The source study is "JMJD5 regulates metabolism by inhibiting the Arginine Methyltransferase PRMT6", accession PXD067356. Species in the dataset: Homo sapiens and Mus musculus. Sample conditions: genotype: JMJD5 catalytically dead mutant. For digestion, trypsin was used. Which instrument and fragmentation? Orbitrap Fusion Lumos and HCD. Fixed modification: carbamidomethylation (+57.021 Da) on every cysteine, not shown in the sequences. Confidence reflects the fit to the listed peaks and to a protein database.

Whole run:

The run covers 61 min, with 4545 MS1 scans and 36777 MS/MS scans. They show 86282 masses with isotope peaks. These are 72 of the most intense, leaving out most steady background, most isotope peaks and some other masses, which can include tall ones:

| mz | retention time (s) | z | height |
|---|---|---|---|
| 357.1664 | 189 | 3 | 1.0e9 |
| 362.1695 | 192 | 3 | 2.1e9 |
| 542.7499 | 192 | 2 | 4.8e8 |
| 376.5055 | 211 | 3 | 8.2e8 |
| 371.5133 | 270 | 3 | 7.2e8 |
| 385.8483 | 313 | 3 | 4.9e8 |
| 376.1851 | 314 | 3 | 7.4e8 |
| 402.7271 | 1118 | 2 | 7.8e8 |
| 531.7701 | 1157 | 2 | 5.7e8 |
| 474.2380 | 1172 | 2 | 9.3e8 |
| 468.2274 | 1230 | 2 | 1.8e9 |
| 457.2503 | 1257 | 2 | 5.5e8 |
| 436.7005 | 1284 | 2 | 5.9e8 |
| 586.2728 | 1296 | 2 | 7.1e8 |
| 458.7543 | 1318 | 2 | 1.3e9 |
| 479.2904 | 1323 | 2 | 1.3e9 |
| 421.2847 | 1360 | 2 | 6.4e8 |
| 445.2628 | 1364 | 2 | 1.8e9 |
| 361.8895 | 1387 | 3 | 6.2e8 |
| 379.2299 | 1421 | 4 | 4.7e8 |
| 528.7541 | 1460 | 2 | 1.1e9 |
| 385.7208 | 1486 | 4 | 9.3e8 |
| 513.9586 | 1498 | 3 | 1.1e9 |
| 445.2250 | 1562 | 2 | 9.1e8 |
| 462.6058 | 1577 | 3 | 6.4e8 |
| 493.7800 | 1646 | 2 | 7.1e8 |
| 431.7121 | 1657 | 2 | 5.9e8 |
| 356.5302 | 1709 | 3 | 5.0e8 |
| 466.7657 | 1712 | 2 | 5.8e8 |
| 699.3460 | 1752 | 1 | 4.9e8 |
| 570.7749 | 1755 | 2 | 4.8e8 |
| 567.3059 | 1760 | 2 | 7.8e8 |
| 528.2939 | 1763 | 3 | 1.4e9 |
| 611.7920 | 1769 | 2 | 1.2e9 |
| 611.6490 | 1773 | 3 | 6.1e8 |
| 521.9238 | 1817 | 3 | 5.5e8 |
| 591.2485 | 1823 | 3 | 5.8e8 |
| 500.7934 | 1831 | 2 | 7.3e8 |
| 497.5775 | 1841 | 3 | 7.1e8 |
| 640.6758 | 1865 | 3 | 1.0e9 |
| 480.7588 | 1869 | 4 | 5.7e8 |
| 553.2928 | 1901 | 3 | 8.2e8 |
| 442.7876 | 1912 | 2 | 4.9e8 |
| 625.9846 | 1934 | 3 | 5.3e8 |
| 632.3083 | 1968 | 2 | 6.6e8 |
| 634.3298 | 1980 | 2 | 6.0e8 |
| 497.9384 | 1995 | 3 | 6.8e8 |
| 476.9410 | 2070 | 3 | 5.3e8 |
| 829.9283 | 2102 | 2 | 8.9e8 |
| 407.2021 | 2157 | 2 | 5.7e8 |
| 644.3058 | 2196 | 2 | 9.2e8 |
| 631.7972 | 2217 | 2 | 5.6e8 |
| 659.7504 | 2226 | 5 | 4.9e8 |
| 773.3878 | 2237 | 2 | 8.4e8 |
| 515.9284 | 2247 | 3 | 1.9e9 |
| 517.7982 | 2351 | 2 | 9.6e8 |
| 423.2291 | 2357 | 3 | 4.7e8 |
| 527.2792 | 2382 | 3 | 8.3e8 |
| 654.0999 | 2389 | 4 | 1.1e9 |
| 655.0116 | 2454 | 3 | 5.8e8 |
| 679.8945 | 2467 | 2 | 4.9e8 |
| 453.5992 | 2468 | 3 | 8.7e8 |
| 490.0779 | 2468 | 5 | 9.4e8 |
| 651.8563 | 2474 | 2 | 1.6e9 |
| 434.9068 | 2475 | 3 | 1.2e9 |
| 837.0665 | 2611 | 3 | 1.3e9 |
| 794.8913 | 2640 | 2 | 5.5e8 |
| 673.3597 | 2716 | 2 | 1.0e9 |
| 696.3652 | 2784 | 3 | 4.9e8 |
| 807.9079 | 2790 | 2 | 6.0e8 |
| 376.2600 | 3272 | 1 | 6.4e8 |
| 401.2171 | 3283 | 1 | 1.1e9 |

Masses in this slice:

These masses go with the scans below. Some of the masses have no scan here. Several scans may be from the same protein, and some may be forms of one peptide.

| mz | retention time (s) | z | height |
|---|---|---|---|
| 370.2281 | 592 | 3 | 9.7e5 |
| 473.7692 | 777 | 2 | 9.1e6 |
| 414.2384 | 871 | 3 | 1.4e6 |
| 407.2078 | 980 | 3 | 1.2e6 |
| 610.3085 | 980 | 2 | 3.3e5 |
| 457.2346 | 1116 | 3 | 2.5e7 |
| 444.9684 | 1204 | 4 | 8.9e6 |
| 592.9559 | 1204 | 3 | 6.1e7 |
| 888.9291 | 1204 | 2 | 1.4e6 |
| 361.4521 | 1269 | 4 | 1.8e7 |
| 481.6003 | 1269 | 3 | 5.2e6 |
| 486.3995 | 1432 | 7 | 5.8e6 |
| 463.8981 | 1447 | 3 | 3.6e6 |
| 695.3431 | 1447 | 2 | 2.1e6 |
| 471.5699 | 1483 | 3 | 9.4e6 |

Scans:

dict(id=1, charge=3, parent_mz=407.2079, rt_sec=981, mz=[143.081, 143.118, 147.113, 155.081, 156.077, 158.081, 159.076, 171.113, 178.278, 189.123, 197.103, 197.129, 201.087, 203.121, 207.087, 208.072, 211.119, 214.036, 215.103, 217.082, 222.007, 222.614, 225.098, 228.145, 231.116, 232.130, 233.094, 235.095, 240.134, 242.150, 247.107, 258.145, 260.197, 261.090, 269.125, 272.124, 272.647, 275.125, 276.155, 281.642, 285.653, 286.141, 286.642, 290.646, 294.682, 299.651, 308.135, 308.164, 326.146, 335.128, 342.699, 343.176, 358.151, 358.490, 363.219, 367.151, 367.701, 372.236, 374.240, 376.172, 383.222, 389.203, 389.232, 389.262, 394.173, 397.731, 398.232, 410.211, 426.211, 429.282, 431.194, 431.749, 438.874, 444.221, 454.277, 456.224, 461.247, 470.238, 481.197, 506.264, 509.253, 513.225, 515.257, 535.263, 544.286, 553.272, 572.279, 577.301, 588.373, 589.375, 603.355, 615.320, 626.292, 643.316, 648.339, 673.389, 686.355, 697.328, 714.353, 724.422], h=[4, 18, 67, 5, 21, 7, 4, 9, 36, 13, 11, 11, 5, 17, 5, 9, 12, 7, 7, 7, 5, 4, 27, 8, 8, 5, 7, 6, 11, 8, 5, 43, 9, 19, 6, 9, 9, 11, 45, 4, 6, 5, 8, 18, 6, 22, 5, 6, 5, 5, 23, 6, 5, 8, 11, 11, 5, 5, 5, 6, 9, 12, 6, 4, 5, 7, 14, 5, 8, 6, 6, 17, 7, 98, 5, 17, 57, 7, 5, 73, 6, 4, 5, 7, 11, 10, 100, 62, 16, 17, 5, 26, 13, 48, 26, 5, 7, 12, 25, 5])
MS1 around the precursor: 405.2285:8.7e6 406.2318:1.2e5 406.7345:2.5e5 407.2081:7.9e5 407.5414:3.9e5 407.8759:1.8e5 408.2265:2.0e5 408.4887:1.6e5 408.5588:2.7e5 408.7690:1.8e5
Assigned peaks:
- 143.081: int. AA
- 143.118: int. AV-CO
- 147.113: y1
- 171.113: int. AV
- 203.121: int. VM-CO
- 211.119: b2-NH3
- 217.082: int. TD
- 222.614: b4^2
- 228.145: b2
- 231.116: int. VM
- 233.094: int. ME-CO
- 242.150: int. AAV
- 258.145: y2-H2O
- 261.090: int. ME
- 276.155: y2
- 286.642: b5^2
- 426.211: b4-H2O
- 431.194: int. AVME
- 444.221: b4
- 506.264: y4
- 544.286: a5
- 572.279: b5
- 577.301: y5
- 615.320: a6
- 626.292: b6-NH3
- 643.316: b6
- 648.339: y6
- 686.355: a7
- 697.328: b7-NH3
- 714.353: b7
Putative peptide: ARTDQAAVMEK
Confidence in the match: 0.99
Other possibilities: nothing close
From: Inactive tyrosine-protein kinase PEAK1 (PEAK1, Q9H792)

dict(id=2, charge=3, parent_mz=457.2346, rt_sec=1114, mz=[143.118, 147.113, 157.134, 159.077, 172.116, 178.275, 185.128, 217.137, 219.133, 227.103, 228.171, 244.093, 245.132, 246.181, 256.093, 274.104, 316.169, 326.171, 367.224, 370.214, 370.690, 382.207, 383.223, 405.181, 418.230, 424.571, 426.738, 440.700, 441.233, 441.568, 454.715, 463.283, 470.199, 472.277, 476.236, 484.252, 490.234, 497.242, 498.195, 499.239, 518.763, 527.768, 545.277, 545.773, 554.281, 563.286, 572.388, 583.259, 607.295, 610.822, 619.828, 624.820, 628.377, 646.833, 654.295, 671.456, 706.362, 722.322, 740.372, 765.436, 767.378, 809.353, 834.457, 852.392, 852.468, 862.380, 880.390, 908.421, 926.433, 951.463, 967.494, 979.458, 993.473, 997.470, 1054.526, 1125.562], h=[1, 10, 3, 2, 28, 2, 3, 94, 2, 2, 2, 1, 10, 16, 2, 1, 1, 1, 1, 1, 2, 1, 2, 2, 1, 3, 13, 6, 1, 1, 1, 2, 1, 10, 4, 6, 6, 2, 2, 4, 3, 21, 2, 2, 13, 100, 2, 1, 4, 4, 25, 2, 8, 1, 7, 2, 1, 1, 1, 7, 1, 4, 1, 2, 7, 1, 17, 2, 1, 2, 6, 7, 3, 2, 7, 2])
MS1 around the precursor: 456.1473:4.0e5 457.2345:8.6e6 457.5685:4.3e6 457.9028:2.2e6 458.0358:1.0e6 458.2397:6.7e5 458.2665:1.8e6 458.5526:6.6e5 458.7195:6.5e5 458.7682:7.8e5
Assigned peaks:
- 147.113: y1
- 157.134: int. IA-CO
- 159.077: int. AS
- 185.128: int. IA
- 217.137: a2
- 227.103: int. PE
- 228.171: y2-H2O
- 245.132: b2
- 246.181: y2
- 256.093: int. ASD-H2O
- 274.104: int. ASD
- 316.169: b3
- 326.171: int. PEV
- 383.223: y6^2
- 418.230: y7-NH3^2
- 426.738: y7^2
- 472.277: y4
- 484.252: y8^2
- 518.763: y9-H2O^2
- 527.768: y9^2
- 554.281: y10-H2O^2
- 563.286: y10^2
- 610.822: y11-H2O^2
- 619.828: y11^2
- 628.377: y5
- 765.436: y6
- 834.457: y7-H2O
- 852.468: y7
- 967.494: y8
- 1054.526: y9
- 1125.562: y10
Putative peptide: MIASDSHRPEVK
Confidence in the match: 0.99
Other possibilities: nothing close
From: Bcl-2-associated transcription factor 1 (BCLAF1, Q9NYF8)

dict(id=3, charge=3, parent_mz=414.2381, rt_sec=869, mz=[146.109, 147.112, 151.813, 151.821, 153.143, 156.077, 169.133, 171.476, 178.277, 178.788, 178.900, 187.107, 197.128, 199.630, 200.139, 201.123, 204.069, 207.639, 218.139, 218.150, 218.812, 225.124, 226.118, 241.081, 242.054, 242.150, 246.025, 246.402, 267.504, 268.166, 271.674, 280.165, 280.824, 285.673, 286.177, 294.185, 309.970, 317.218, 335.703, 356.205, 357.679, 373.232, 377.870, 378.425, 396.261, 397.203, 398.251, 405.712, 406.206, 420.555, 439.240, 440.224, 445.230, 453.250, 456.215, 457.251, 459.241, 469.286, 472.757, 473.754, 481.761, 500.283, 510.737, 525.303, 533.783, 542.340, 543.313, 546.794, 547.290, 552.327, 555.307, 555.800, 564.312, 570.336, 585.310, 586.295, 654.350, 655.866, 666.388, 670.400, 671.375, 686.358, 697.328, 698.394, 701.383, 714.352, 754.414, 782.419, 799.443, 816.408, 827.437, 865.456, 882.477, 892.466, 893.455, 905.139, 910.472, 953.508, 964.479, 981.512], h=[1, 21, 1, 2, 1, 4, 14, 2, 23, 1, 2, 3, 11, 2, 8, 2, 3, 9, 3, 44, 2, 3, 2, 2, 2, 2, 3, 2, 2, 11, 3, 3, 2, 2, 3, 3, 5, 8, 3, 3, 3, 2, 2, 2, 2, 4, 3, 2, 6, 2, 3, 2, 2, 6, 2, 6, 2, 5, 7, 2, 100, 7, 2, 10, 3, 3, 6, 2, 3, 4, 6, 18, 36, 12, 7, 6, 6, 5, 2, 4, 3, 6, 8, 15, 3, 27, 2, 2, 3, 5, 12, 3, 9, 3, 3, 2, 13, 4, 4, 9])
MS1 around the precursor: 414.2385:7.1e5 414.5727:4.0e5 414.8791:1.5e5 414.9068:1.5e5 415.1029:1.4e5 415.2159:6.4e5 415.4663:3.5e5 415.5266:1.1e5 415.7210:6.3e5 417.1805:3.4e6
Assigned peaks:
- 147.112: y1
- 199.630: b3^2
- 200.139: y2-H2O
- 201.123: y2-NH3
- 207.639: y4^2
- 218.150: y2
- 225.124: b2-NH3
- 242.150: b2
- 268.166: int. PVA
- 285.673: b5^2
- 317.218: y3
- 356.205: int. QRA
- 396.261: y4-H2O
- 398.251: b3
- 405.712: b7-NH3^2
- 457.251: int. QRAT
- 469.286: b4
- 500.283: y9^2
- 525.303: y5-H2O
- 542.340: a5
- 543.313: y5
- 552.327: b5-H2O
- 555.307: y10-H2O^2
- 555.800: y10-NH3^2
- 564.312: y10^2
- 570.336: b5
- 654.350: y6-NH3
- 670.400: a6
- 671.375: y6
- 698.394: b6
- 754.414: y7-H2O
- 799.443: a7
- 827.437: b7
Putative peptide: IQRATQEPVAK
Confidence in the match: 0.99
Other possibilities: nothing close
From: Inactive tyrosine-protein kinase PEAK1 (PEAK1, Q9H792)

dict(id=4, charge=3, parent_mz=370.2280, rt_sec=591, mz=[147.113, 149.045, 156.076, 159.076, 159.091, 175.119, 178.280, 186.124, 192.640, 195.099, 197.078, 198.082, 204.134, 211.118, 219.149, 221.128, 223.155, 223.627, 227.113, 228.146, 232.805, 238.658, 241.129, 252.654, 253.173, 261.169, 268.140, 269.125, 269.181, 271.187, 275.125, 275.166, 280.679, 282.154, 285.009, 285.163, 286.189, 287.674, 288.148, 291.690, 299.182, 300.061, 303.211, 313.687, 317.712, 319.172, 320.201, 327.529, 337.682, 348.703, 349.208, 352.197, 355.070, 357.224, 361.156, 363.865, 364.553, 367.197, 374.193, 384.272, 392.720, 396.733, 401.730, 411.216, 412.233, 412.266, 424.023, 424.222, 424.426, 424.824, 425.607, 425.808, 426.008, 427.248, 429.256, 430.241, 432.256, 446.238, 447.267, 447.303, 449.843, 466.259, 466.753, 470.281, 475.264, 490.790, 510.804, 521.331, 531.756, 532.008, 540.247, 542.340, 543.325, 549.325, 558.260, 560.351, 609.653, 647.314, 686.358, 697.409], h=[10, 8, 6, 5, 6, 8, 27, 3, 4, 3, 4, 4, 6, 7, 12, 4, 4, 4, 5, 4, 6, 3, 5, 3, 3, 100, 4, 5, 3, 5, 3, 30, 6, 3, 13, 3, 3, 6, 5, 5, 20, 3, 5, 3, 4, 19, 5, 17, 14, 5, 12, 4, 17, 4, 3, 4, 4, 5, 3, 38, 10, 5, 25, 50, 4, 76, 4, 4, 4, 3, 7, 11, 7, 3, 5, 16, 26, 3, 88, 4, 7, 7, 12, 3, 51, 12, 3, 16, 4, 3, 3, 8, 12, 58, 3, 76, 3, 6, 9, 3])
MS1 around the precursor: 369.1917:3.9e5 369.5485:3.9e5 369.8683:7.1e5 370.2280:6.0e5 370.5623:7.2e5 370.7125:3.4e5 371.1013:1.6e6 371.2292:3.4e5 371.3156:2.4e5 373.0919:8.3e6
Assigned peaks:
- 147.113: y1
- 186.124: y2-H2O
- 204.134: y2
- 211.118: b2-NH3
- 228.146: b2
- 271.187: a3
- 275.166: b5^2
- 280.679: y5^2
- 282.154: b3-NH3
- 299.182: b3
- 349.208: y6^2
- 357.224: int. ISR
- 364.553: precursor-NH3^3
- 384.272: a4
- 412.266: b4
- 429.256: y4-H2O
- 430.241: y4-NH3
- 447.267: y4
- 510.804: y9-NH3^2
- 521.331: a5
- 542.340: y5-H2O
- 543.325: y5-NH3
- 549.325: b5
- 560.351: y5
- 697.409: y6
Putative peptide: ARALHISRGK
Confidence in the match: 0.99
Other possibilities: nothing close
From: Methylcrotonoyl-CoA carboxylase beta chain, mitochondrial (MCCC2, Q9HCC0)

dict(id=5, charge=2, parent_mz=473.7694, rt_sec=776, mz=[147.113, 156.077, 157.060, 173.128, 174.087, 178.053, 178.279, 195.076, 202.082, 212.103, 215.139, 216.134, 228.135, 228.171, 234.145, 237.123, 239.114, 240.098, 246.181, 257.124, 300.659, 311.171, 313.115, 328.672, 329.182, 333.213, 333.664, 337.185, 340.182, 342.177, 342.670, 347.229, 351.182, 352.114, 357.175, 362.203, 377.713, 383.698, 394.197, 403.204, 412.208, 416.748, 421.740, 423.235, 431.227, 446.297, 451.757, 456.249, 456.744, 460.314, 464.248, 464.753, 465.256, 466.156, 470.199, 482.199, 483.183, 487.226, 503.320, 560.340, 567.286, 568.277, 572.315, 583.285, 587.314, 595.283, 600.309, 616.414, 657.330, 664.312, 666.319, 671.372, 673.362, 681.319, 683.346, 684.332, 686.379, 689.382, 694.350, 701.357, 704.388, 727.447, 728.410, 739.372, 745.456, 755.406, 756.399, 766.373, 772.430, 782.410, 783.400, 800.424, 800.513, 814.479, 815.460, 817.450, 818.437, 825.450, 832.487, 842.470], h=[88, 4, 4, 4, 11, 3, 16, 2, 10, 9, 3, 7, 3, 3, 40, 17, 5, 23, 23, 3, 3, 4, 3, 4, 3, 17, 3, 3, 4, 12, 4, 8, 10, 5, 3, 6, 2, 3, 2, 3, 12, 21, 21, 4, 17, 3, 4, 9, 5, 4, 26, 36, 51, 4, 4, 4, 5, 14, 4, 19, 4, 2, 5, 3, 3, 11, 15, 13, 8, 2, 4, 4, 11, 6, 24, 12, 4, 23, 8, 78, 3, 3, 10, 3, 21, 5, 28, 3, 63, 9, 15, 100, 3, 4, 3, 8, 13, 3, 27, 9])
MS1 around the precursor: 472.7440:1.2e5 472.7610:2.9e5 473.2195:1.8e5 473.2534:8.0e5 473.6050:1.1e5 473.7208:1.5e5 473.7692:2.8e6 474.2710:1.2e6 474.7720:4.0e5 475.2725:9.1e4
Assigned peaks:
- 147.113: y1
- 174.087: a2
- 202.082: b2
- 215.139: int. IT
- 228.171: y2-H2O
- 246.181: y2
- 300.659: b5^2
- 313.115: b3-H2O
- 342.177: b6-H2O^2
- 342.670: b6-NH3^2
- 347.229: y3
- 351.182: b6^2
- 416.748: y7^2
- 460.314: y4
- 465.256: precursor-NH3^2
- 470.199: b4-NH3
- 487.226: b4
- 572.315: a5
- 583.285: b5-NH3
- 600.309: b5
- 616.414: y5
- 673.362: a6
- 683.346: b6-H2O
- 684.332: b6-NH3
- 701.357: b6
- 727.447: y6-H2O
- 745.456: y6
- 772.430: a7
- 782.410: b7-H2O
- 783.400: b7-NH3
- 800.424: b7
- 814.479: y7-H2O
- 815.460: y7-NH3
- 832.487: y7
Putative peptide: NSERITVK
Confidence in the match: 0.99
Other possibilities: nothing close
From: Bcl-2-associated transcription factor 1 (BCLAF1, Q9NYF8)

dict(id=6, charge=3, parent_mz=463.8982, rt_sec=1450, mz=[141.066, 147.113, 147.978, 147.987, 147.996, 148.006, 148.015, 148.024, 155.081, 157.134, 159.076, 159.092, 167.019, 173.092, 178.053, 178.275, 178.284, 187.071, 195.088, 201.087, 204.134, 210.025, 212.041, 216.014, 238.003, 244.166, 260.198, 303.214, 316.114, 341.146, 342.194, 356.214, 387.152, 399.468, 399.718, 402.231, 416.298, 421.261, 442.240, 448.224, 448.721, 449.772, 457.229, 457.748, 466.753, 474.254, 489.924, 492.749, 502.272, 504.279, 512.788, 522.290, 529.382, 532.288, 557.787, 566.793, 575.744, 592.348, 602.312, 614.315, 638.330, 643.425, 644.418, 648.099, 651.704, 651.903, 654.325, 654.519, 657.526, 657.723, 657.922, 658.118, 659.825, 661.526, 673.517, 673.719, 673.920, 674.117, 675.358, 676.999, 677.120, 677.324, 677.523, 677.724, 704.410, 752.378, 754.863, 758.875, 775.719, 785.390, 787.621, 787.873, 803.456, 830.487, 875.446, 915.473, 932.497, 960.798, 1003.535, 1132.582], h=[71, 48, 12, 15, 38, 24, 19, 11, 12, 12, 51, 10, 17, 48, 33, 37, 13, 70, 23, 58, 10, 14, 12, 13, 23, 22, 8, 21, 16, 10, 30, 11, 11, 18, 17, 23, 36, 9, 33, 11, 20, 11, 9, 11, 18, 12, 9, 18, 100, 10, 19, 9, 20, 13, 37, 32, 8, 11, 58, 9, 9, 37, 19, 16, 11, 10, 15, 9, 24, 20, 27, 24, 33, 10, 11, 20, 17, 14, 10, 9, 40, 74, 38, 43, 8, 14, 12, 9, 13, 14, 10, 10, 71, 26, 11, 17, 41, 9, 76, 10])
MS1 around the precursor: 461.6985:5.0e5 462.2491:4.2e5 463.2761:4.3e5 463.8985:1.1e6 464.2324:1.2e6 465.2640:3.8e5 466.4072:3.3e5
Assigned peaks:
- 147.113: y1
- 159.076: a2
- 187.071: b2
- 303.214: y2
- 316.114: int. DAE
- 387.152: b4
- 402.231: y6^2
- 416.298: y3
- 457.748: y7-H2O^2
- 466.753: y7^2
- 502.272: y8^2
- 529.382: y4
- 557.787: y9-H2O^2
- 566.793: y9^2
- 602.312: y10^2
- 643.425: y5
- 659.825: y11^2
- 803.456: y6
- 915.473: y7-NH3
- 932.497: y7
- 1003.535: y8
- 1132.582: y9
Putative peptide: ADAEAECNILRK
Confidence in the match: 0.99
Other possibilities: nothing close
From: SAGA-associated factor 29 (SGF29, Q96ES7)

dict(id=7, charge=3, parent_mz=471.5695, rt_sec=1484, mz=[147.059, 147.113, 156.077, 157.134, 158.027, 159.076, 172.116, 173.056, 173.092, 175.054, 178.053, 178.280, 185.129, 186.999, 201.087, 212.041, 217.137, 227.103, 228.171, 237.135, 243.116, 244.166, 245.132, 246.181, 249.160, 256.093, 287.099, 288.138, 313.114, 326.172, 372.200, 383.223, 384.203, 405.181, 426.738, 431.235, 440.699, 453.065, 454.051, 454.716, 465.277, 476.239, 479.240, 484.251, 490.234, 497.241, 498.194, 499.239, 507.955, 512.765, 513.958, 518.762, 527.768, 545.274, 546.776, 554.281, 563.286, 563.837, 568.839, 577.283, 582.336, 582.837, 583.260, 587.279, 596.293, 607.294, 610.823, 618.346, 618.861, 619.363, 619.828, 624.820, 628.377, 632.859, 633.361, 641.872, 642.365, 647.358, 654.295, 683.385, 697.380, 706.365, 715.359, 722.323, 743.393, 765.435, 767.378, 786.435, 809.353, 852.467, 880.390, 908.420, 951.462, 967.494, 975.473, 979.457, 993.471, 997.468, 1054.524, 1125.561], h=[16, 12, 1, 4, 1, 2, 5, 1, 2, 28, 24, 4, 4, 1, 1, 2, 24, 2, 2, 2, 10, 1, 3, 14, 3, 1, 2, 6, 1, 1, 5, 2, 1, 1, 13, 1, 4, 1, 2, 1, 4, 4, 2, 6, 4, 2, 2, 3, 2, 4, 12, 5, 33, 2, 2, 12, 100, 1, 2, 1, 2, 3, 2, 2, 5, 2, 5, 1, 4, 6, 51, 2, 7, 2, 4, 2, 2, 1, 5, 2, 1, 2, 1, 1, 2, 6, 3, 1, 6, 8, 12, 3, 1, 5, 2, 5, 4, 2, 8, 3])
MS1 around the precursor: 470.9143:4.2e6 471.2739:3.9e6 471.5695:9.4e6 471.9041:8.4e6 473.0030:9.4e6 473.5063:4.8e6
Compared with scan 2, this peptide measures about 43.00 Da heavier. Recurring here: that scan's y7^2, y8, y8^2, y9, y9^2, y10, y10^2 and y11^2. Shifted by that mass: that scan's b2 to 288.138.
Assigned peaks:
- 147.059: a1
- 147.113: y1
- 157.134: int. IA-CO
- 159.076: int. AS
- 175.054: b1
- 185.129: int. IA
- 227.103: int. PE
- 228.171: y2-H2O
- 246.181: y2
- 288.138: b2
- 326.172: int. PEV
- 383.223: y6^2
- 426.738: y7^2
- 484.251: y8^2
- 518.762: y9-H2O^2
- 527.768: y9^2
- 554.281: y10-H2O^2
- 563.286: y10^2
- 610.823: y11-H2O^2
- 619.828: y11^2
- 628.377: y5
- 765.435: y6
- 852.467: y7
- 967.494: y8
- 1054.524: y9
- 1125.561: y10
Putative peptide: [Carbamyl]-MIASDSHRPEVK
Confidence in the match: 0.90
Other possibilities: nothing close
From: Bcl-2-associated transcription factor 1 (BCLAF1, Q9NYF8)

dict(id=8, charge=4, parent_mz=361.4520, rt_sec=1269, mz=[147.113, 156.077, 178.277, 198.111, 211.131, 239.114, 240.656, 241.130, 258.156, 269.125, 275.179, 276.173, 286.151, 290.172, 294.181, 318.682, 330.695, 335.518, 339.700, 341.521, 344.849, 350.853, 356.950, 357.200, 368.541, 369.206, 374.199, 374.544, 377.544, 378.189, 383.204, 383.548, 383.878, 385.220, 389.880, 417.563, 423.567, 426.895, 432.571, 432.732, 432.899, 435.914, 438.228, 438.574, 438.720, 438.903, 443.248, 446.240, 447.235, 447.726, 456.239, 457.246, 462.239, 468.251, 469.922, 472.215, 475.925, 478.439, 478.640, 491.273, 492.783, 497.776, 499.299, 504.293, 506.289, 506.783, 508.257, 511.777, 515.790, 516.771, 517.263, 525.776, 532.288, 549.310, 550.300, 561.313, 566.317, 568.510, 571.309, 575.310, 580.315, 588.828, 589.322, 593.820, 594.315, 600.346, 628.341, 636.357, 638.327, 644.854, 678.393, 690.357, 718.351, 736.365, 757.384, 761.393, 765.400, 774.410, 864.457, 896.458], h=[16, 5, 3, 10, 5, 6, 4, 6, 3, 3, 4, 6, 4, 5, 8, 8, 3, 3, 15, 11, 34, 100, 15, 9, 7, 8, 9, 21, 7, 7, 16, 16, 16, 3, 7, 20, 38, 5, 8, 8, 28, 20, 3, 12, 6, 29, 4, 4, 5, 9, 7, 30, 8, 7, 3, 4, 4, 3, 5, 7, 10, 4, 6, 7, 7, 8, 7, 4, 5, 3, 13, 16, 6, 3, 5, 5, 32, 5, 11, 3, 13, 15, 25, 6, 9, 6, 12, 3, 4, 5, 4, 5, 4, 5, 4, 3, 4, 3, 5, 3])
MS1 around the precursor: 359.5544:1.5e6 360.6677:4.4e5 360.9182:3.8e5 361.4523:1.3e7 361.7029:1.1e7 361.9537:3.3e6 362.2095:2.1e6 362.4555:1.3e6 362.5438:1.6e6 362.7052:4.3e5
Assigned peaks:
- 147.113: y1
- 198.111: b3^2
- 239.114: b2
- 258.156: int. TR
- 275.179: y4^2
- 286.151: int. ER
- 290.172: b5^2
- 294.181: y2
- 318.682: b6^2
- 330.695: y5-H2O^2
- 339.700: y5^2
- 350.853: b9^3
- 356.950: precursor-H2O^4
- 357.200: precursor-NH3^4
- 374.199: b7-H2O^2
- 378.189: b3-NH3
- 383.204: b7^2
- 383.878: b10^3
- 385.220: int. ERV
- 432.732: y7^2
- 432.899: b11^3
- 435.914: y11^3
- 438.720: b8-H2O^2
- 447.726: b8^2
- 468.251: y8^2
- 472.215: int. GEER
- 491.273: b4-NH3
- 515.790: y9-H2O^2
- 516.771: b9-H2O^2
- 517.263: b9-NH3^2
- 525.776: b9^2
- 532.288: int. ERVF
- 575.310: b10^2
- 636.357: b6
- 644.854: y11-NH3^2
- 678.393: y5
- 765.400: b7
- 864.457: y7
Putative peptide: HTRLAGEERVFK
Confidence in the match: 0.99
Other possibilities: nothing close
From: Bcl-2-associated transcription factor 1 (BCLAF1, Q9NYF8)

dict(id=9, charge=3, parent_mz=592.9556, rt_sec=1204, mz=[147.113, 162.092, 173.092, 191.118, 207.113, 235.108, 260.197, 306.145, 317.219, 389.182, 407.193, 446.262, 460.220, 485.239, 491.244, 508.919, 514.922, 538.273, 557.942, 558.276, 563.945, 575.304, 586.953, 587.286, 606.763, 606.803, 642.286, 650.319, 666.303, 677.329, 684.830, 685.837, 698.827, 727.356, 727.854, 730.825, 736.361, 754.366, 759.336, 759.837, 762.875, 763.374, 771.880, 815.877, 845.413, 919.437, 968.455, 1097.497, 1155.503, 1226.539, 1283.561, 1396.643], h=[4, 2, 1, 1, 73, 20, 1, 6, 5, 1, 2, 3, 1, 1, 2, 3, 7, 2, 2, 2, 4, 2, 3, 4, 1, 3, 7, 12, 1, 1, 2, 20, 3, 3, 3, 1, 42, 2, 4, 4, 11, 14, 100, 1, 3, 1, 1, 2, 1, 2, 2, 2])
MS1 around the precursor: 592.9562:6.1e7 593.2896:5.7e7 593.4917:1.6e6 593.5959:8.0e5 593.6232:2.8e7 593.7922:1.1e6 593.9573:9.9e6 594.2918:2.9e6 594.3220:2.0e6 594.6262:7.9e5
Assigned peaks:
- 147.113: y1
- 173.092: int. AT
- 207.113: a2
- 235.108: b2
- 260.197: y2
- 306.145: b3
- 317.219: y3
- 389.182: b4-H2O
- 407.193: b4
- 446.262: y4
- 460.220: y8^2
- 491.244: y13^3
- 514.922: y14^3
- 538.273: y9^2
- 558.276: y5-NH3
- 563.945: y15^3
- 575.304: y5
- 586.953: precursor-H2O^3
- 587.286: precursor-NH3^3
- 606.803: y10^2
- 650.319: y11^2
- 666.303: b12^2
- 677.329: y12-NH3^2
- 685.837: y12^2
- 727.356: y13-H2O^2
- 727.854: y13-NH3^2
- 730.825: b13^2
- 736.361: y13^2
- 759.336: b14^2
- 759.837: b14^2+i
- 762.875: y14-H2O^2
- 763.374: y14-NH3^2
- 771.880: y14^2
- 815.877: b15^2
- 845.413: y15^2
- 919.437: y8
Putative peptide: SFATASHRNTEEEGLK
Confidence in the match: 0.99
Other possibilities: nothing close
From: Bcl-2-associated transcription factor 1 (BCLAF1, Q9NYF8)

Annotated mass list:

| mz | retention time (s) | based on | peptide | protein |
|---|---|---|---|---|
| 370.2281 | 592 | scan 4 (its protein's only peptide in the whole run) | ARALHISRGK | MCCC2 (rests on one peptide) |
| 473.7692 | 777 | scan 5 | NSERITVK | BCLAF1 |
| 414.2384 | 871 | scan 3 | IQRATQEPVAK | PEAK1 |
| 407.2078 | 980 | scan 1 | ARTDQAAVMEK | PEAK1 |
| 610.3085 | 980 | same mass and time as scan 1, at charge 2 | ARTDQAAVMEK | PEAK1 |
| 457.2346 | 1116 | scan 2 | MIASDSHRPEVK | BCLAF1 |
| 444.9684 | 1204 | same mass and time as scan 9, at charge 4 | SFATASHRNTEEEGLK | BCLAF1 |
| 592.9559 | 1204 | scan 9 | SFATASHRNTEEEGLK | BCLAF1 |
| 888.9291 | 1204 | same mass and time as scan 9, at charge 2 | SFATASHRNTEEEGLK | BCLAF1 |
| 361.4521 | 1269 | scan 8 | HTRLAGEERVFK | BCLAF1 |
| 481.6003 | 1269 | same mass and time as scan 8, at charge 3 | HTRLAGEERVFK | BCLAF1 |
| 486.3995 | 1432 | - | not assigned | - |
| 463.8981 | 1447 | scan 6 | ADAEAECNILRK | SGF29 |
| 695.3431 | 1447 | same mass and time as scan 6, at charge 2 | ADAEAECNILRK | SGF29 |
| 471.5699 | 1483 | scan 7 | [Carbamyl]-MIASDSHRPEVK | BCLAF1 |

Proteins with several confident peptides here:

- Scans 1 and 3: 2 peptides of Inactive tyrosine-protein kinase PEAK1 (PEAK1, Q9H792). These scans cover residues 734-744 and 1007-1017 of its 1746 residues.
- Scans 2, 5, 7, 8 and 9: 4 peptides of Bcl-2-associated transcription factor 1 (BCLAF1, Q9NYF8). These scans cover residues 422-437, 484-491, 537-548 and 665-676 of its 920 residues.